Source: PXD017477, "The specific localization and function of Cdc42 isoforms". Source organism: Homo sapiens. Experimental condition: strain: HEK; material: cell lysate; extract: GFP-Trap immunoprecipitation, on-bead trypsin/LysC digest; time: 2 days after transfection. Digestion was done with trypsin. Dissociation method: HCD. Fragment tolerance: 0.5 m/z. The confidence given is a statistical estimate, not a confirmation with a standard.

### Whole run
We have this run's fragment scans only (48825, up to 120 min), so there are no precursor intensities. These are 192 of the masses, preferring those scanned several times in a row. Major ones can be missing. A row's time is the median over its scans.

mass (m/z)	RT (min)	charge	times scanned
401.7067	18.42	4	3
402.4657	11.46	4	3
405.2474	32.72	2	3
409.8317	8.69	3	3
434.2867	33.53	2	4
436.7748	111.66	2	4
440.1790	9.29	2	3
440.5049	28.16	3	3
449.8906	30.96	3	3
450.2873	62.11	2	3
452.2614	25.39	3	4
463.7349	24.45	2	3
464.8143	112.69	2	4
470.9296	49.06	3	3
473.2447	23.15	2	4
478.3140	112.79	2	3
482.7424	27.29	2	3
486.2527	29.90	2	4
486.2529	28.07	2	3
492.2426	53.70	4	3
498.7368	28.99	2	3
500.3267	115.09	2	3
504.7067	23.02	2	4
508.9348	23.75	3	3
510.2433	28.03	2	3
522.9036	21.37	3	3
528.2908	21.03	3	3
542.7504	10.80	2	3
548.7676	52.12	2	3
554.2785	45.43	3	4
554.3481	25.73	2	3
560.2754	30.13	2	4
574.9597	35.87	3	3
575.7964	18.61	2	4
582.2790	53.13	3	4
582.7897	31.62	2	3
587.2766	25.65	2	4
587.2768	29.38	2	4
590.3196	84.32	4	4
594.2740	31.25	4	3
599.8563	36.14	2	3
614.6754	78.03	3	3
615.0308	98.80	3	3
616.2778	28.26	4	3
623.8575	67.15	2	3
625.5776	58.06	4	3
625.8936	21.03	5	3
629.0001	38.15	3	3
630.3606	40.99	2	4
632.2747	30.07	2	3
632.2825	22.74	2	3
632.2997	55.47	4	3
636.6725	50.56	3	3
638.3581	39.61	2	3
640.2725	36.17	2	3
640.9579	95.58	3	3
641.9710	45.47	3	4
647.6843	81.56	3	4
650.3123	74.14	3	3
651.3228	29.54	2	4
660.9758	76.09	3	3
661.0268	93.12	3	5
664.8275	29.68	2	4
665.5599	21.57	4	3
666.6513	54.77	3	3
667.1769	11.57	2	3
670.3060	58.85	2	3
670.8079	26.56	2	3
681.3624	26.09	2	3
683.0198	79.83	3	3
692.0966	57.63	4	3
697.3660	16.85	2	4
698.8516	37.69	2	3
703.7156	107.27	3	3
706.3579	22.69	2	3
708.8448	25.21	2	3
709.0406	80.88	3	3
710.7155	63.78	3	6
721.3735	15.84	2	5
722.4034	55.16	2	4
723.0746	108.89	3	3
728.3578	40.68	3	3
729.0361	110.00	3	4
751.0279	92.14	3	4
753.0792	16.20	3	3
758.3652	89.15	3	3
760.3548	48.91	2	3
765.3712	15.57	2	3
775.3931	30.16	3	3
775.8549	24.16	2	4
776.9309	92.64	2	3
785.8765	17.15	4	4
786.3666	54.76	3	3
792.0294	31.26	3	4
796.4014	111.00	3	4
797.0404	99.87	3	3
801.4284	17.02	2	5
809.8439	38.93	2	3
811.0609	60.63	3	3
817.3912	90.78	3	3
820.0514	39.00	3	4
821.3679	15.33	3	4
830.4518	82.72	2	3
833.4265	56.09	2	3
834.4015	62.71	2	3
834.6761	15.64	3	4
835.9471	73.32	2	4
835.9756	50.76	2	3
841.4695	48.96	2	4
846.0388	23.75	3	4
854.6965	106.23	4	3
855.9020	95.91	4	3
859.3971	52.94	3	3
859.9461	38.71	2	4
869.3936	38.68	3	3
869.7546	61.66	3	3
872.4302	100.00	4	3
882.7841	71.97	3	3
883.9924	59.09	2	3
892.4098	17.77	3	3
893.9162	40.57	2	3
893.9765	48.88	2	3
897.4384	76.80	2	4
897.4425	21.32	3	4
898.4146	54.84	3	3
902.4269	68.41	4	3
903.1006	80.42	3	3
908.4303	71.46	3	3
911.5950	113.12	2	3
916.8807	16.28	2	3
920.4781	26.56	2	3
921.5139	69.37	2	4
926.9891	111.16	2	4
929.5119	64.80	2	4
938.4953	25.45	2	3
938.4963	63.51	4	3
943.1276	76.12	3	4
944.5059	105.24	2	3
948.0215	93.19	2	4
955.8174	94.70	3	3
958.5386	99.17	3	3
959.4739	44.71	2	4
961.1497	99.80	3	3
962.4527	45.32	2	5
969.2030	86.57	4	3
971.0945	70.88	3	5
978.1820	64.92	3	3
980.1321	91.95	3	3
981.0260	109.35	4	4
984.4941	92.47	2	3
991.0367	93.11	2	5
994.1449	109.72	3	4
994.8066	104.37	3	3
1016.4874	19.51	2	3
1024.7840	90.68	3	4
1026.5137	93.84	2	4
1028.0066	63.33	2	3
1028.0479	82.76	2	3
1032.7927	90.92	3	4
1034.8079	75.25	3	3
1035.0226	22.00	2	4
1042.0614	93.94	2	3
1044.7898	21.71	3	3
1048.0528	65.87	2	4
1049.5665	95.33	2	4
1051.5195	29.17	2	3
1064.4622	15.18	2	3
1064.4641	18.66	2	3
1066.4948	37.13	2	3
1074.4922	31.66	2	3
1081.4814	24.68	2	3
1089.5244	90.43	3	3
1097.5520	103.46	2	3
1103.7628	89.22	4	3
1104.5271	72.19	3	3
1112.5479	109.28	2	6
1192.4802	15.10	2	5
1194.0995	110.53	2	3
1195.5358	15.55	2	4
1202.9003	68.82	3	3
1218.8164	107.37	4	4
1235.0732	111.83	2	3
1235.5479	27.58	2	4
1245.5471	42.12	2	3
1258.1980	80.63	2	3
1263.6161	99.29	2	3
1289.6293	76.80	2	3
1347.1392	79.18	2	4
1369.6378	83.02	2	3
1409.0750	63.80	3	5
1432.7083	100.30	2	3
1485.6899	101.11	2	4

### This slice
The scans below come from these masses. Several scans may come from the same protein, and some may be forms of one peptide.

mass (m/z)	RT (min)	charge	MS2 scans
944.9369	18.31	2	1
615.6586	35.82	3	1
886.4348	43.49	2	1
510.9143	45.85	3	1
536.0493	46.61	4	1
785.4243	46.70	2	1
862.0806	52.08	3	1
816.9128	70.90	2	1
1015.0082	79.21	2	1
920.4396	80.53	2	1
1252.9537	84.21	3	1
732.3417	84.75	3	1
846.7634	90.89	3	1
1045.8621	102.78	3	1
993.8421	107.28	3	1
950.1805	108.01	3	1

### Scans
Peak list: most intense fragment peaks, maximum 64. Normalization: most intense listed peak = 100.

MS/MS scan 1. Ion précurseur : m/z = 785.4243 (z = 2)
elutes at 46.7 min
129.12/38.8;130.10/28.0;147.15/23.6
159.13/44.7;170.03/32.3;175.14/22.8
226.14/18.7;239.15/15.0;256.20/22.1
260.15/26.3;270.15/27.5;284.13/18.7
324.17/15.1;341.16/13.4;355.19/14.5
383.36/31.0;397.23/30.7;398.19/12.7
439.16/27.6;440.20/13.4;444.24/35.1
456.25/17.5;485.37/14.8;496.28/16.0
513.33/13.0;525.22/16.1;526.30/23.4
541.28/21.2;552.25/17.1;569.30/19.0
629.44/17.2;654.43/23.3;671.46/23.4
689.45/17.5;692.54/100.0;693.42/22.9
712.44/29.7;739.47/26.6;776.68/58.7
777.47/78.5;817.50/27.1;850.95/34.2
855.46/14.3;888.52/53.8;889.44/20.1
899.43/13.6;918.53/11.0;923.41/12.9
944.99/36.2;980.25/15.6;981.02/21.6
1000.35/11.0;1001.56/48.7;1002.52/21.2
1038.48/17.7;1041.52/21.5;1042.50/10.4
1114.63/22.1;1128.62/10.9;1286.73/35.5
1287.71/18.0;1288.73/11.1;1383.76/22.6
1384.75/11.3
Leading candidate: WPGDILAYKEHLK
Posterior probability: 99%
Source protein: ATP-binding cassette sub-family F member 2 (ABCF2, Q9UG63)
Annotated peaks: 692.54 y12²⁺, 776.68 p-H2O²⁺, 888.52 y7, 1001.56 y8, 129.12 y1-H2O, 1286.73 y11, 397.23 y3, 712.44 b12²⁺, 817.50 y6, 260.15 y2, 147.15 y1, 526.30 y4, 654.43 y5, 1383.76 y12, 1114.63 y9, 256.20 a2, 541.28 a5, 1002.52 y8 iso1, 889.44 y7 iso1, 569.30 b5, 284.13 b2, 1287.71 y11 iso1, 456.25 b4, 341.16 b3, 1384.75 y12 iso1

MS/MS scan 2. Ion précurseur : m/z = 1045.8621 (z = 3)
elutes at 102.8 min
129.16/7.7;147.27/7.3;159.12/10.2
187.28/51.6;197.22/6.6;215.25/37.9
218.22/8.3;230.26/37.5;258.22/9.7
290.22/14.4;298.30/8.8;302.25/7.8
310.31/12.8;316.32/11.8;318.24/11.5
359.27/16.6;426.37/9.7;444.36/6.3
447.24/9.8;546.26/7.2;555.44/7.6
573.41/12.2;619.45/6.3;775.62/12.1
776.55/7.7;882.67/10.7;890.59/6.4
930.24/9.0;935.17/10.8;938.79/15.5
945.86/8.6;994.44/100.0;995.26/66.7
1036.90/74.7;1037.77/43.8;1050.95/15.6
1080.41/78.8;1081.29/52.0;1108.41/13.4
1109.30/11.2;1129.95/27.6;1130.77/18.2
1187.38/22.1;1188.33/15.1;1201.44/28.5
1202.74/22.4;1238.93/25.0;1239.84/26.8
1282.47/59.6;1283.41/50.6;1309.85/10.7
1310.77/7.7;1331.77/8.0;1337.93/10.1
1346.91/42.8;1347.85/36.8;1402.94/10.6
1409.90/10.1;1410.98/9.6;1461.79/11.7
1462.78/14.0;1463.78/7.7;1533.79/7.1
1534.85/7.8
Leading candidate: TLTQESCDVSPVLTQAMEALQDRPVLYK
Posterior probability: 90%
Source protein: Conserved oligomeric Golgi complex subunit 6 (COG6, Q9Y2V7)
Annotated peaks: 1080.41 y19²⁺, 1036.90 y18²⁺, 1282.47 y23²⁺, 187.28 a2, 1346.91 y24²⁺, 215.25 b2, 1129.95 y20²⁺, 1238.93 y22²⁺, 1202.74 y10, 1187.38 y21²⁺, 938.79 y16²⁺, 1462.78 y12, 310.31 y2 or y5²⁺, 573.41 b5, 775.62 y6, 316.32 b3, 426.37 b4-H2O, 298.30 b3-H2O, 1331.77 y11, 1534.85 y13 iso1, 1463.78 y12 iso1, 129.16 y1-H2O, 776.55 y6 iso1, 555.44 b5-H2O, 147.27 y1, 1533.79 y13, 197.22 b2-H2O, 890.59 y7, 444.36 b4, 619.45 y5

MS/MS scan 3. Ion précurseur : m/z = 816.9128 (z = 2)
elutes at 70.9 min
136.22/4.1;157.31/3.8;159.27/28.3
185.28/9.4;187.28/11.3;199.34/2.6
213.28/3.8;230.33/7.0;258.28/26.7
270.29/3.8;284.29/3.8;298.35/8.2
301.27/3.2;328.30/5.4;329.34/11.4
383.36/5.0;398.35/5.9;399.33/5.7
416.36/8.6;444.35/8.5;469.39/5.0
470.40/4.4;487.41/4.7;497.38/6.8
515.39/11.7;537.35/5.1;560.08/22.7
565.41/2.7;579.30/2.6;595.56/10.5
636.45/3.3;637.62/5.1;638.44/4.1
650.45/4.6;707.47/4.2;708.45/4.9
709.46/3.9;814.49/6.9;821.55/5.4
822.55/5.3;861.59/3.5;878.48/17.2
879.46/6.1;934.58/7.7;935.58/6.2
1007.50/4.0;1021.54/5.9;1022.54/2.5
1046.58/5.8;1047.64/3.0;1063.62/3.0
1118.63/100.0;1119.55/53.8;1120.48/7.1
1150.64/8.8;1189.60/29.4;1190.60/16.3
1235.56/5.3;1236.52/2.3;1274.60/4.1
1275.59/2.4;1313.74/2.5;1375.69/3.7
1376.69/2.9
Leading candidate: SVAWAPSGNLLATCSR
Posterior probability: 90%
Source protein: Probable cytosolic iron-sulfur protein assembly protein CIAO1 (CIAO1, O76071)
Annotated peaks: 1118.63 y11, 1119.55 y11 iso1, 1189.60 y12, 258.28 b3, 560.08 y11²⁺, 1190.60 y12 iso1, 515.39 b5, 187.28 b2, 595.56 y12²⁺, 1150.64 b12-NH3, 416.36 a4, 444.35 b4, 934.58 y9, 230.33 a3, 497.38 b5-H2O, 1021.54 y10, 537.35 y5, 487.41 a5, 650.45 y6, 157.31 y1-H2O, 1022.54 y10 iso1

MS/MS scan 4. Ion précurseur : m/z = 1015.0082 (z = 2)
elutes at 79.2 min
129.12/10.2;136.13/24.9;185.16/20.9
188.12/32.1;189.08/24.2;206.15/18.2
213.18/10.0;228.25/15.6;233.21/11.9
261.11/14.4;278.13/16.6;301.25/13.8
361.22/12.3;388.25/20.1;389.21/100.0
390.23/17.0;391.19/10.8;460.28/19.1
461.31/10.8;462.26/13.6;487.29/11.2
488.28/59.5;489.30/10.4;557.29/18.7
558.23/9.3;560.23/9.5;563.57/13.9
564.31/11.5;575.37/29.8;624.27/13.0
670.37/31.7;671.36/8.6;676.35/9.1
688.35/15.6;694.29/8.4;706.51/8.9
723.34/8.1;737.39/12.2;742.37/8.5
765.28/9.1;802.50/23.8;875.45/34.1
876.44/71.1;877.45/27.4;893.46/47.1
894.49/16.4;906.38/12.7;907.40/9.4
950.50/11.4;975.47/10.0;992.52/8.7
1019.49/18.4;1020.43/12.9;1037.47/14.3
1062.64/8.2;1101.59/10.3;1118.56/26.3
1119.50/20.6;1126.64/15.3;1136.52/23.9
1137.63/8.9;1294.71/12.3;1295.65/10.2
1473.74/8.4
Leading candidate: no peptide assigned

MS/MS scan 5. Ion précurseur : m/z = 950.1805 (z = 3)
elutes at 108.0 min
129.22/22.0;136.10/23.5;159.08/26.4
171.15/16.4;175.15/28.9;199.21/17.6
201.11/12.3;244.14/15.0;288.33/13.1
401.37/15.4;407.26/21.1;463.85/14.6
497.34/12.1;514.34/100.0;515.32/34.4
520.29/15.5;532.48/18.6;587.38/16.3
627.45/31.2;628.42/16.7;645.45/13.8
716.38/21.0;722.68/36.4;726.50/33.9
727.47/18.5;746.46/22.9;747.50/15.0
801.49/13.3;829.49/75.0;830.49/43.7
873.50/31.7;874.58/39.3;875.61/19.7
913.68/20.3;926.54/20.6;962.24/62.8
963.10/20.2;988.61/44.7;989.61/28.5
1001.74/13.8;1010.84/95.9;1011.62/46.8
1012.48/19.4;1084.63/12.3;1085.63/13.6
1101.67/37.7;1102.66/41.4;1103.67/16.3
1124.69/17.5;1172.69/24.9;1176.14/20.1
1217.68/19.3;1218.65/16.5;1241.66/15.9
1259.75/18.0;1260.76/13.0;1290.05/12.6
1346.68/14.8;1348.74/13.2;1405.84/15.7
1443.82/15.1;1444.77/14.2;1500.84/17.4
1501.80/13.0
Leading candidate: LMDKVELPPPDLGPSSALNQTLMLLR
Posterior probability: 99%
Source protein: Conserved oligomeric Golgi complex subunit 6 (COG6, Q9Y2V7)
Annotated peaks: 514.34 y4-H2O, 1010.84 y19²⁺, 829.49 b7, 962.24 y18²⁺, 988.61 y8, 830.49 b7 iso1, 1102.66 b21²⁺ or b10-H2O, 874.58 y7, 1101.67 y9, 722.68 y13²⁺, 515.32 y4-H2O iso1, 627.45 y5-H2O, 175.15 y1, 989.61 y8 iso1, 1172.69 y10, 746.46 y6, 716.38 b6, 926.54 b8, 913.68 y17²⁺, 875.61 y7 iso1, 1217.68 b11-H2O, 532.48 y4, 1259.75 y11, 1500.84 y14, 587.38 b5, 1241.66 y11-H2O, 1405.84 b13, 401.37 y3, 1443.82 y13, 1346.68 y12, 463.85 b8²⁺, 1444.77 y13 iso1, 1001.74 y19-H2O²⁺, 645.45 y5, 801.49 a7, 1348.74 b12, 288.33 y2, 1260.76 y11 iso1, 1501.80 y14 iso1, 201.11 y3²⁺, 1084.63 y9-NH3

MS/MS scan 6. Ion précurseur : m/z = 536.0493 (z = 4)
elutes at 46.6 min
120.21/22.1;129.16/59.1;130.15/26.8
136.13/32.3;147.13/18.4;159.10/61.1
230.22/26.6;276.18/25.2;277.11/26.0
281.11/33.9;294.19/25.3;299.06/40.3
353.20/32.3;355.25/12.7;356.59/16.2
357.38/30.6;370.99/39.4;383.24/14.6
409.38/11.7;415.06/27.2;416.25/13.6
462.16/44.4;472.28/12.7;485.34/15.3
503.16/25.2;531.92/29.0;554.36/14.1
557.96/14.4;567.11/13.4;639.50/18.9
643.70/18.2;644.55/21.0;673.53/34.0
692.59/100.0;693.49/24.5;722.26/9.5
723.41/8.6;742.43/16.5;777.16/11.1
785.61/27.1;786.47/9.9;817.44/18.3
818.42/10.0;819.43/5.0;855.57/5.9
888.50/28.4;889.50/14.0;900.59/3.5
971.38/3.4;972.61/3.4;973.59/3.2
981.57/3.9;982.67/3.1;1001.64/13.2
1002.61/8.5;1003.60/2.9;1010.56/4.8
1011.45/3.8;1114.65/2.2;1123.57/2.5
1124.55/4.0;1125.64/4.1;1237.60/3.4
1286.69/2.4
Compared with scan 1, the neutral mass is about 571.33 Da heavier. Shared peaks include that scan's y1, y6, y7, y8, y9, y11 and y12²⁺. Shifted by that mass: scan 1's b2 to 855.57 (b7 here).
Leading candidate: QTITKWPGDILAYKEHLK
Posterior probability: 99%
Source protein: ATP-binding cassette sub-family F member 2 (ABCF2, Q9UG63)
Annotated peaks: 692.59 y12²⁺, 159.10 imm W, 129.16 y1-H2O, 462.16 y12³⁺, 136.13 imm Y, 531.92 p-H2O⁴⁺, 888.50 y7, 785.61 y13²⁺, 230.22 b2, 147.13 y1, 817.44 y6, 643.70 y11²⁺, 557.96 y9²⁺, 554.36 b5-H2O, 889.50 y7 iso1, 1001.64 y8, 409.38 y6²⁺, 818.42 y6 iso1, 1002.61 y8 iso1, 855.57 b7, 1010.56 b9-NH3, 1011.45 b9-NH3 iso1, 1123.57 b10-NH3, 1286.69 y11, 1114.65 y9

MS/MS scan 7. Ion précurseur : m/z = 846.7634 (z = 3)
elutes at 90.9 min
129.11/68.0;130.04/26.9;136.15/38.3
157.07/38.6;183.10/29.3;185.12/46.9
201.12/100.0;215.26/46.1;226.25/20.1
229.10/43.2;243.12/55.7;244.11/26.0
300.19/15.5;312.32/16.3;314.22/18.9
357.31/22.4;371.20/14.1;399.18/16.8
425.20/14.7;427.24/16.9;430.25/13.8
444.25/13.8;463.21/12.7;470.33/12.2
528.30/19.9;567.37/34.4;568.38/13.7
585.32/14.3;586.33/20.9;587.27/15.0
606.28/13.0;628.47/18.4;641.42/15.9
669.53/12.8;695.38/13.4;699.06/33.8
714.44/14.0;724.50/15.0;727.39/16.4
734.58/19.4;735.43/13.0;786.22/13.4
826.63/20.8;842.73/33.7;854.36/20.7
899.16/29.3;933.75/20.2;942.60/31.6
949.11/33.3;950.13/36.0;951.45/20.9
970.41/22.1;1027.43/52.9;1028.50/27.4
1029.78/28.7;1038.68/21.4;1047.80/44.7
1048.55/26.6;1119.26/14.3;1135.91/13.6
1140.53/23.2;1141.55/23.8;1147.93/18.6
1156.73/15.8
Leading candidate: DITDPLSLNTCTDEGHVVLASPLK
Posterior probability: 90%
Source protein: 7SK snRNA methylphosphate capping enzyme (MEPCE, Q7L2J0)
Annotated peaks: 201.12 a2, 129.11 y1-H2O, 1047.80 y20²⁺, 229.10 b2, 699.06 y20³⁺, 842.73 y16²⁺, 942.60 y18²⁺, 899.16 y17²⁺, 1140.53 b22²⁺, 357.31 y3, 951.45 b9-H2O, 826.63 y8, 628.47 y6, 427.24 b4-H2O or y4-NH3, 727.39 y7, 444.25 y4, 695.38 b13²⁺

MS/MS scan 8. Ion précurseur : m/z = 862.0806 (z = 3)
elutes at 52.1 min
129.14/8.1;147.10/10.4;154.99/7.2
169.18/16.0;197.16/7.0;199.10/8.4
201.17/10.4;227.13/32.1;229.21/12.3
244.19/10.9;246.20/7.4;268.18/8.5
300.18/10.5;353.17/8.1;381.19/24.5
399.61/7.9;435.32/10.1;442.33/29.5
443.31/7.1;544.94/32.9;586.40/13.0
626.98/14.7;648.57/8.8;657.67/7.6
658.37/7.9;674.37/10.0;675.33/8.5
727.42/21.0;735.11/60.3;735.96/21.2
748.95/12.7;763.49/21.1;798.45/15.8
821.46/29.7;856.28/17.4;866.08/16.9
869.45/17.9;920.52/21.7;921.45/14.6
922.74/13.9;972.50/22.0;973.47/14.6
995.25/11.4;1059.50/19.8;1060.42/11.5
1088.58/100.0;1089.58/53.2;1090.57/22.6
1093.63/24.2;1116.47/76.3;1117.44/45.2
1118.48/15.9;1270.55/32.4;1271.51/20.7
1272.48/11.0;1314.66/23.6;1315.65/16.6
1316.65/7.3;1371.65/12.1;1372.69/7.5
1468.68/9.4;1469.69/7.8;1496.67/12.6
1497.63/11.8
Leading candidate: SRPNASGGAACSGPGPEPAVFCEPVVK
Posterior probability: 90%
Source protein: 2',5'-phosphodiesterase 12 (PDE12, Q6L8Q7)
Annotated peaks: 1088.58 y10, 1116.47 b13, 735.11 y14²⁺, 1089.58 y10 iso1, 1117.44 b13 iso1, 544.94 y10²⁺, 1270.55 b15, 227.13 b2-NH3, 821.46 y7, 442.33 y4, 1314.66 y12, 972.50 b11, 920.52 y8, 763.49 y15²⁺, 727.42 b8, 1271.51 b15 iso1, 1059.50 b12, 869.45 b10, 856.28 p-H2O³⁺, 1315.65 y12 iso1, 798.45 b9, 626.98 b15-H2O²⁺, 921.45 y8 iso1, 973.47 b11 iso1, 748.95 b17²⁺, 1496.67 b17, 229.21 y2-NH3, 1371.65 y13, 1497.63 b17 iso1, 1060.42 b12 iso1, 244.19 b2, 147.10 y1, 435.32 b10²⁺, 674.37 y6, 1468.68 y14, 129.14 y1-H2O, 399.61 b9²⁺, 1469.69 y14 iso1, 1372.69 y13 iso1, 246.20 y2, 443.31 y4 iso1

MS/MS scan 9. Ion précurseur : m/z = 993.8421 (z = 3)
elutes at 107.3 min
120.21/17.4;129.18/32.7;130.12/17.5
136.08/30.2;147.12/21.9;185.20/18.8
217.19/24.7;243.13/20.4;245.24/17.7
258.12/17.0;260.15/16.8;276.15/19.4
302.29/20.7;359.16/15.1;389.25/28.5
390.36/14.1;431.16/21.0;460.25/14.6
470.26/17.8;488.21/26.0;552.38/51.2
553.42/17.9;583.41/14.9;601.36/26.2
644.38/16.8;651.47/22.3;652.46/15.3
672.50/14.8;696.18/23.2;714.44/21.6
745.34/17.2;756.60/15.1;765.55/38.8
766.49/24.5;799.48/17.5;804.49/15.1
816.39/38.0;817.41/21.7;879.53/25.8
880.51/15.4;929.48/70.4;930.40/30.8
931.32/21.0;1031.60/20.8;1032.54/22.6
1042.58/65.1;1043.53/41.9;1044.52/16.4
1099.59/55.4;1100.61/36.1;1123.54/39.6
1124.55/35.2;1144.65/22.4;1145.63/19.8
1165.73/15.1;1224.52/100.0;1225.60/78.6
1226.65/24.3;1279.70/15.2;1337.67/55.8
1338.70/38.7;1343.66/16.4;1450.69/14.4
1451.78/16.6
Leading candidate: YSQTHQAILGPFGELLTEDDLVYLEK
Posterior probability: 99%
Source protein: Espin-like protein (ESPNL, Q6ZVH7)
Annotated peaks: 1224.52 y10, 1225.60 y10 iso1, 929.48 b8, 1042.58 b9, 1337.67 y11, 1099.59 b10, 552.38 y4, 1043.53 b9 iso1, 1123.54 y9, 765.55 b14²⁺, 1338.70 y11 iso1, 816.39 b7, 1100.61 b10 iso1, 1124.55 y9 iso1, 129.18 y1-H2O, 930.40 b8 iso1, 136.08 imm Y, 389.25 y3, 879.53 y7, 651.47 y5, 147.12 y1, 817.41 b7 iso1, 276.15 y2, 553.42 y4 iso1, 120.21 imm F, 745.34 b6, 258.12 y2-H2O, 1343.66 b12, 880.51 y7 iso1, 756.60 b14-H2O²⁺, 672.50 b12²⁺, 1450.69 y12

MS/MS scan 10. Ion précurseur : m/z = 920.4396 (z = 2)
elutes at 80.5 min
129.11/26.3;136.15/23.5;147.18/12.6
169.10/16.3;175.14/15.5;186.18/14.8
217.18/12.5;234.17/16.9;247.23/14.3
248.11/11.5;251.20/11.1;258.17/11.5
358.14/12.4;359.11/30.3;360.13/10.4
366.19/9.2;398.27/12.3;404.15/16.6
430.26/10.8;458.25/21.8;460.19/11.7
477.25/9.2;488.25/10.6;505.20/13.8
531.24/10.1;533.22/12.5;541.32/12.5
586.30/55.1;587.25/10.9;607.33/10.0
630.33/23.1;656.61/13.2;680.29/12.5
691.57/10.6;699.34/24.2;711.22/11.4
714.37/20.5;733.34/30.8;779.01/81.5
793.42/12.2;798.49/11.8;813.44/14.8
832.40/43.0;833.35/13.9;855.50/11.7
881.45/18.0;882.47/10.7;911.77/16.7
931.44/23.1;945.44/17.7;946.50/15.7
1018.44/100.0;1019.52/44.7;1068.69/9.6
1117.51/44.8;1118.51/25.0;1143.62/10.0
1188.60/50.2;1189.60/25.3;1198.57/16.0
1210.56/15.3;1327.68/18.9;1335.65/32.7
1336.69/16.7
Leading candidate: GDGQFFAVSVVCPETGAR
Posterior probability: 90%
Source protein: Elongator complex protein 1 (ELP1, O95163)
Annotated peaks: 1018.44 y10, 1188.60 y12, 1117.51 y11, 1019.52 y10 iso1, 832.40 y8, 1335.65 y13, 733.34 y7, 1189.60 y12 iso1, 1118.51 y11 iso1, 931.44 y9, 630.33 y6, 881.45 a9, 1336.69 y13 iso1, 404.15 y4, 175.14 y1, 1210.56 b12, 833.35 y8 iso1, 505.20 b5, 533.22 y5, 358.14 b4, 488.25 b5-NH3, 477.25 a5

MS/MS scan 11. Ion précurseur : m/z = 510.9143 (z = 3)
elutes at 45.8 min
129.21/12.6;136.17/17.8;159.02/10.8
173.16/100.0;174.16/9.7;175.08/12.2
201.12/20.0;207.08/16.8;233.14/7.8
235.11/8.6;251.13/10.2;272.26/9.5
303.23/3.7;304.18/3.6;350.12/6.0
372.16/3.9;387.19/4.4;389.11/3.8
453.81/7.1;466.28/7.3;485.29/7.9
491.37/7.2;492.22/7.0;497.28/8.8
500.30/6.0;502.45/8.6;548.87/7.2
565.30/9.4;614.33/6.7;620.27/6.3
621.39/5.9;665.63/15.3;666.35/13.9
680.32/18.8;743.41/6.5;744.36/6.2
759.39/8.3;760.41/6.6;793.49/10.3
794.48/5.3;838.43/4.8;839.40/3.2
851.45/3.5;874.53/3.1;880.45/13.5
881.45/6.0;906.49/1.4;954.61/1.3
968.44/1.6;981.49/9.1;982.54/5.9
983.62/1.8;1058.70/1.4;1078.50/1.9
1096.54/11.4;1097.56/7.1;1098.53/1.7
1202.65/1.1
Leading candidate: SLCMDTSLDVYRK
Posterior probability: 90%
Source protein: Dehydrogenase/reductase SDR family member 7 (DHRS7, Q9Y394)
Annotated peaks: 173.16 a2, 201.12 b2, 680.32 y5, 136.17 imm Y, 665.63 y11²⁺, 880.45 y7, 1096.54 y9, 793.49 y6, 565.30 y4, 981.49 y8, 466.28 y3, 548.87 y9²⁺, 491.37 y8²⁺, 1097.56 y9 iso1, 614.33 y10²⁺, 881.45 y7 iso1, 982.54 y8 iso1, 794.48 y6 iso1, 303.23 y2, 851.45 b8

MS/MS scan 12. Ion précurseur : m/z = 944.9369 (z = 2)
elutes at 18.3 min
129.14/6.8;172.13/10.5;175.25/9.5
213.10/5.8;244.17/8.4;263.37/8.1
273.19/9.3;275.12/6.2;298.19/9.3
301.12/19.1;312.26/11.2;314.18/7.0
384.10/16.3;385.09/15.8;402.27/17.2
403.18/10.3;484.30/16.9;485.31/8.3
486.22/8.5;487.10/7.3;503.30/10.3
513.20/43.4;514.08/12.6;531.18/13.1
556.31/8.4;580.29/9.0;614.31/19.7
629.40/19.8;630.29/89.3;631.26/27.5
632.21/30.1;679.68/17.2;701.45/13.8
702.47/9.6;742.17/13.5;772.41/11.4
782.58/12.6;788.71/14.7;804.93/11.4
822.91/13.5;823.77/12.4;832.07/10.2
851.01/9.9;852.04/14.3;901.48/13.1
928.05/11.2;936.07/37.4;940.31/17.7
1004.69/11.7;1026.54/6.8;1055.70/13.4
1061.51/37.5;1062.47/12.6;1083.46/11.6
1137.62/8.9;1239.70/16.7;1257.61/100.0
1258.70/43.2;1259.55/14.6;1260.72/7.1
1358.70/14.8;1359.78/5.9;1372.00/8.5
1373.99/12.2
Leading candidate: [+42.0106]-SGGGTETPVGCEAAPGGGSKK
Posterior probability: 90%
Source protein: Biogenesis of lysosome-related organelles complex 1 subunit 5 (BLOC1S5, Q8TDH9)
Annotated peaks: 1257.61 y14, 630.29 y7, 513.20 b6-H2O, 1258.70 y14 iso1, 1061.51 y12, 936.07 p-H2O²⁺, 632.21 b7, 631.26 y7 iso1, 629.40 y14²⁺, 614.31 b7-H2O, 301.12 b4, 402.27 b5 or y4-NH3, 384.10 b5-H2O, 1358.70 y15, 852.04 y19²⁺, 701.45 y8, 531.18 b6, 901.48 y10, 1062.47 y12 iso1, 514.08 b6-H2O iso1, 772.41 y9, 273.19 a4, 244.17 b3, 129.14 y1-H2O, 275.12 y2, 1359.78 y15 iso1

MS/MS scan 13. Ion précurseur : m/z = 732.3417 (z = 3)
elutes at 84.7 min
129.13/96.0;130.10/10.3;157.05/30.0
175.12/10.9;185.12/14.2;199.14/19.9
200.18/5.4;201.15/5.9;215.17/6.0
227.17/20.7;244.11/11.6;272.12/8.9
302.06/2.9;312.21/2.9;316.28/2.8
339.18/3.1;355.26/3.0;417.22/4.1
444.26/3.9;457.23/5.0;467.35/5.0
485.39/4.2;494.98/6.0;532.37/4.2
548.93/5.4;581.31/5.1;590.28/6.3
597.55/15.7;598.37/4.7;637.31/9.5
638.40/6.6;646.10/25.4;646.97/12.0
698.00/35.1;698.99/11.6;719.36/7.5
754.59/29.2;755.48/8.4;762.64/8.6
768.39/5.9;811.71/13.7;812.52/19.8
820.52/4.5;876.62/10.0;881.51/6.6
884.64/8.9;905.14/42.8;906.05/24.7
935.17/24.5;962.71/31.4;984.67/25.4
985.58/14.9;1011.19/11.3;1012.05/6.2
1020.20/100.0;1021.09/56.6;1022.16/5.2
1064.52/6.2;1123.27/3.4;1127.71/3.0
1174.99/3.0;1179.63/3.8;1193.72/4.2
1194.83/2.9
Leading candidate: GVDDGEDIPREMLMGIYER
Posterior probability: 99%
Source protein: IQ motif and SEC7 domain-containing protein 1 (IQSEC1, Q6DN90)
Annotated peaks: 1020.20 y17²⁺, 129.13 a2, 905.14 y15²⁺, 698.00 y11²⁺, 962.71 y16²⁺, 157.05 b2, 754.59 y12²⁺, 811.71 y13²⁺, 244.11 a3, 1011.19 b18²⁺ or y17-H2O²⁺, 175.12 y1, 876.62 y14²⁺, 637.31 y5, 272.12 b3, 881.51 y7, 768.39 y6, 467.35 y3, 444.26 b5

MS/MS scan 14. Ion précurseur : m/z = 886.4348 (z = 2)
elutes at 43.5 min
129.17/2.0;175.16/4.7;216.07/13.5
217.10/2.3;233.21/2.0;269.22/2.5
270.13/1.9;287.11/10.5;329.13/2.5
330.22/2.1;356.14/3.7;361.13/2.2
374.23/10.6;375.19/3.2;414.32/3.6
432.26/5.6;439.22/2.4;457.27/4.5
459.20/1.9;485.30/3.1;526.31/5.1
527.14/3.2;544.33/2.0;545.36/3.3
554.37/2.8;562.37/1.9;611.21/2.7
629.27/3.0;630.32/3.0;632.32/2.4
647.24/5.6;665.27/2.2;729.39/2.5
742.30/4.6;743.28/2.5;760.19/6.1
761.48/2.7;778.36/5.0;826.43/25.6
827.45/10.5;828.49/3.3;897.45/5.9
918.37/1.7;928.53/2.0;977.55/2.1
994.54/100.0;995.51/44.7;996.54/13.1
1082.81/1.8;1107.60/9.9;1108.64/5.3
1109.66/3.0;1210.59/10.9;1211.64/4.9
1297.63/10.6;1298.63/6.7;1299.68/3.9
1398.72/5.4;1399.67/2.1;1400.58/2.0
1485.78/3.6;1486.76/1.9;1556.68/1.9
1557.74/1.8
Leading candidate: SQASTSCLPAPPAESVAR
Posterior probability: 90%
Source protein: Amyloid beta precursor protein binding family B member 1 (APBB1, O00213)
Annotated peaks: 994.54 y10, 995.51 y10 iso1, 826.43 y8, 216.07 b2, 1210.59 y12, 374.23 b4, 1297.63 y13, 827.45 y8 iso1, 287.11 b3, 1107.60 y11, 1298.63 y13 iso1, 760.19 b8-H2O, 897.45 y9, 647.24 b7-H2O, 432.26 y4, 1398.72 y14, 1108.64 y11 iso1, 778.36 b8, 175.16 y1, 457.27 b5-H2O, 356.14 b4-H2O, 1485.78 y15, 414.32 y4-H2O, 375.19 b4 iso1, 554.37 y11²⁺, 269.22 b3-H2O, 729.39 y7, 632.32 y6, 665.27 b7, 977.55 y10-NH3, 928.53 b10-H2O, 1486.76 y15 iso1

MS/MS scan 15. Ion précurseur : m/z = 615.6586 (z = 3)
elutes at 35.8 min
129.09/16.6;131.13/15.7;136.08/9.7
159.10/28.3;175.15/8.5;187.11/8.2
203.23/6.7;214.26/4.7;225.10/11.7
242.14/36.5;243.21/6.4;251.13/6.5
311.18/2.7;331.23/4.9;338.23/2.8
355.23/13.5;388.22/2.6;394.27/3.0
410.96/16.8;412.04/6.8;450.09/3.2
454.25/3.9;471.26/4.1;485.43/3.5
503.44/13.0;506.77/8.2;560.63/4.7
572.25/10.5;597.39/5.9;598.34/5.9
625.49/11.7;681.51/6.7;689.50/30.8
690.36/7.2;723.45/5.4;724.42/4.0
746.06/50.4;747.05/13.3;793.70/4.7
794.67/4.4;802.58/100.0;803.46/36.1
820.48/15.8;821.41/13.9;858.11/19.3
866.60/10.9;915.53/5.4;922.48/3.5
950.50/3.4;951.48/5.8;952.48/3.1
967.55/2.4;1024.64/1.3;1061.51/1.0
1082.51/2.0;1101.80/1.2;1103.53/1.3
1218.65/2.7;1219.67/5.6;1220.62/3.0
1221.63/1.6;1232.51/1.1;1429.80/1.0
Leading candidate: LQLLQEDYNRTPAQR
Posterior probability: 99%
Source protein: Rho guanine nucleotide exchange factor 12 (ARHGEF12, Q9NZN5)
Annotated peaks: 802.58 y13²⁺, 746.06 y12²⁺, 242.14 b2, 689.50 y11²⁺, 355.23 b3, 503.44 y8²⁺, 225.10 b2-NH3, 625.49 y10²⁺, 866.60 y14²⁺, 572.25 y5, 136.08 imm Y, 175.15 y1, 214.26 a2, 560.63 y9²⁺, 471.26 y4, 338.23 b3-NH3

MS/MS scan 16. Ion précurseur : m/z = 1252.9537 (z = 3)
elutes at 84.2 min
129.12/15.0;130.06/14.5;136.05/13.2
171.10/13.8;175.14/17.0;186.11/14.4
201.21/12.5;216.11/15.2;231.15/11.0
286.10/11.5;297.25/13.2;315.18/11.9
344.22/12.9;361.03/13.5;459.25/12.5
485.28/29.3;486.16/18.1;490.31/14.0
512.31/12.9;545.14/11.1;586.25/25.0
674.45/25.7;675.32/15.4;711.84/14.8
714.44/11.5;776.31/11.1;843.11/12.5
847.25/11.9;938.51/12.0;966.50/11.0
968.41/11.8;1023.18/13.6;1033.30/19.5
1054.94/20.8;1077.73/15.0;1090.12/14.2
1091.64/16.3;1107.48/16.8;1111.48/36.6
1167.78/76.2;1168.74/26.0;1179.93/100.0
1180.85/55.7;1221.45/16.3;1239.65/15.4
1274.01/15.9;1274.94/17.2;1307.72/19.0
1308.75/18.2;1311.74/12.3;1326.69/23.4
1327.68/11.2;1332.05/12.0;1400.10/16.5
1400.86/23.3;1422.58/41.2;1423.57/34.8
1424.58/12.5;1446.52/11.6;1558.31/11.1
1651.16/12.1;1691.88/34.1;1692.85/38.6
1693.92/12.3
Leading candidate: TELISVSEVHPSRLQTTDNLLPMSPEEFDEVSR selected as M+1
Posterior probability: 15%
Alternatives: TELISVSEVHPSRLQTTDN[Deamidated]LLPMSPEEFDEVSR (prob. 15%); TELISVSEVHPSRLQ[Deamidated]TTDNLLPMSPEEFDEVSR (prob. 10%); something else (prob. 60%)
Source protein: Signal transducer and activator of transcription 1-alpha/beta (STAT1, P42224), if the peptide is right
Annotated peaks under the best match: 1167.78 b21²⁺, 1422.58 y12, 1111.48 b20²⁺, 1423.57 y12 iso1, 1054.94 b19²⁺, 175.14 y1, 1107.48 y9, 1400.10 y24²⁺, 711.84 y12²⁺, 490.31 y4, 361.03 y3, 344.22 b3, 231.15 b2

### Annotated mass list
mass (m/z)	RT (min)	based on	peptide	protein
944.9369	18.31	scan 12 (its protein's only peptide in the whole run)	[+42.0106]-SGGGTETPVGCEAAPGGGSKK	BLOC1S5 (rests on one peptide)
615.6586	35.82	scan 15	LQLLQEDYNRTPAQR	ARHGEF12
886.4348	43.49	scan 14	SQASTSCLPAPPAESVAR	APBB1
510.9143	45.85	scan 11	SLCMDTSLDVYRK	DHRS7
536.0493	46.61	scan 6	QTITKWPGDILAYKEHLK	ABCF2
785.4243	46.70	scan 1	WPGDILAYKEHLK	ABCF2
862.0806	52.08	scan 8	SRPNASGGAACSGPGPEPAVFCEPVVK	PDE12
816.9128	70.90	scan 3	SVAWAPSGNLLATCSR	CIAO1
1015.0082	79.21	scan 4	unknown	-
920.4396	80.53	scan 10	GDGQFFAVSVVCPETGAR	ELP1
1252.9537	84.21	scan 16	TELISVSEVHPSRLQTTDNLLPMSPEEFDEVSR selected as M+1 (only a guess)	STAT1, if the peptide is right
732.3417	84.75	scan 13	GVDDGEDIPREMLMGIYER	IQSEC1
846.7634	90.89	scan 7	DITDPLSLNTCTDEGHVVLASPLK	MEPCE
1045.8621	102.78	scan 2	TLTQESCDVSPVLTQAMEALQDRPVLYK	COG6
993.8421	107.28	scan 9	YSQTHQAILGPFGELLTEDDLVYLEK	ESPNL
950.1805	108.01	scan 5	LMDKVELPPPDLGPSSALNQTLMLLR	COG6

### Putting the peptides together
- Scans 1 and 6: 2 peptides of ATP-binding cassette sub-family F member 2 (ABCF2, Q9UG63). These scans cover residues 589-606 of its 623 residues.
- Scans 2 and 5: 2 peptides of Conserved oligomeric Golgi complex subunit 6 (COG6, Q9Y2V7). These scans cover residues 236-263 and 425-450 of its 657 residues.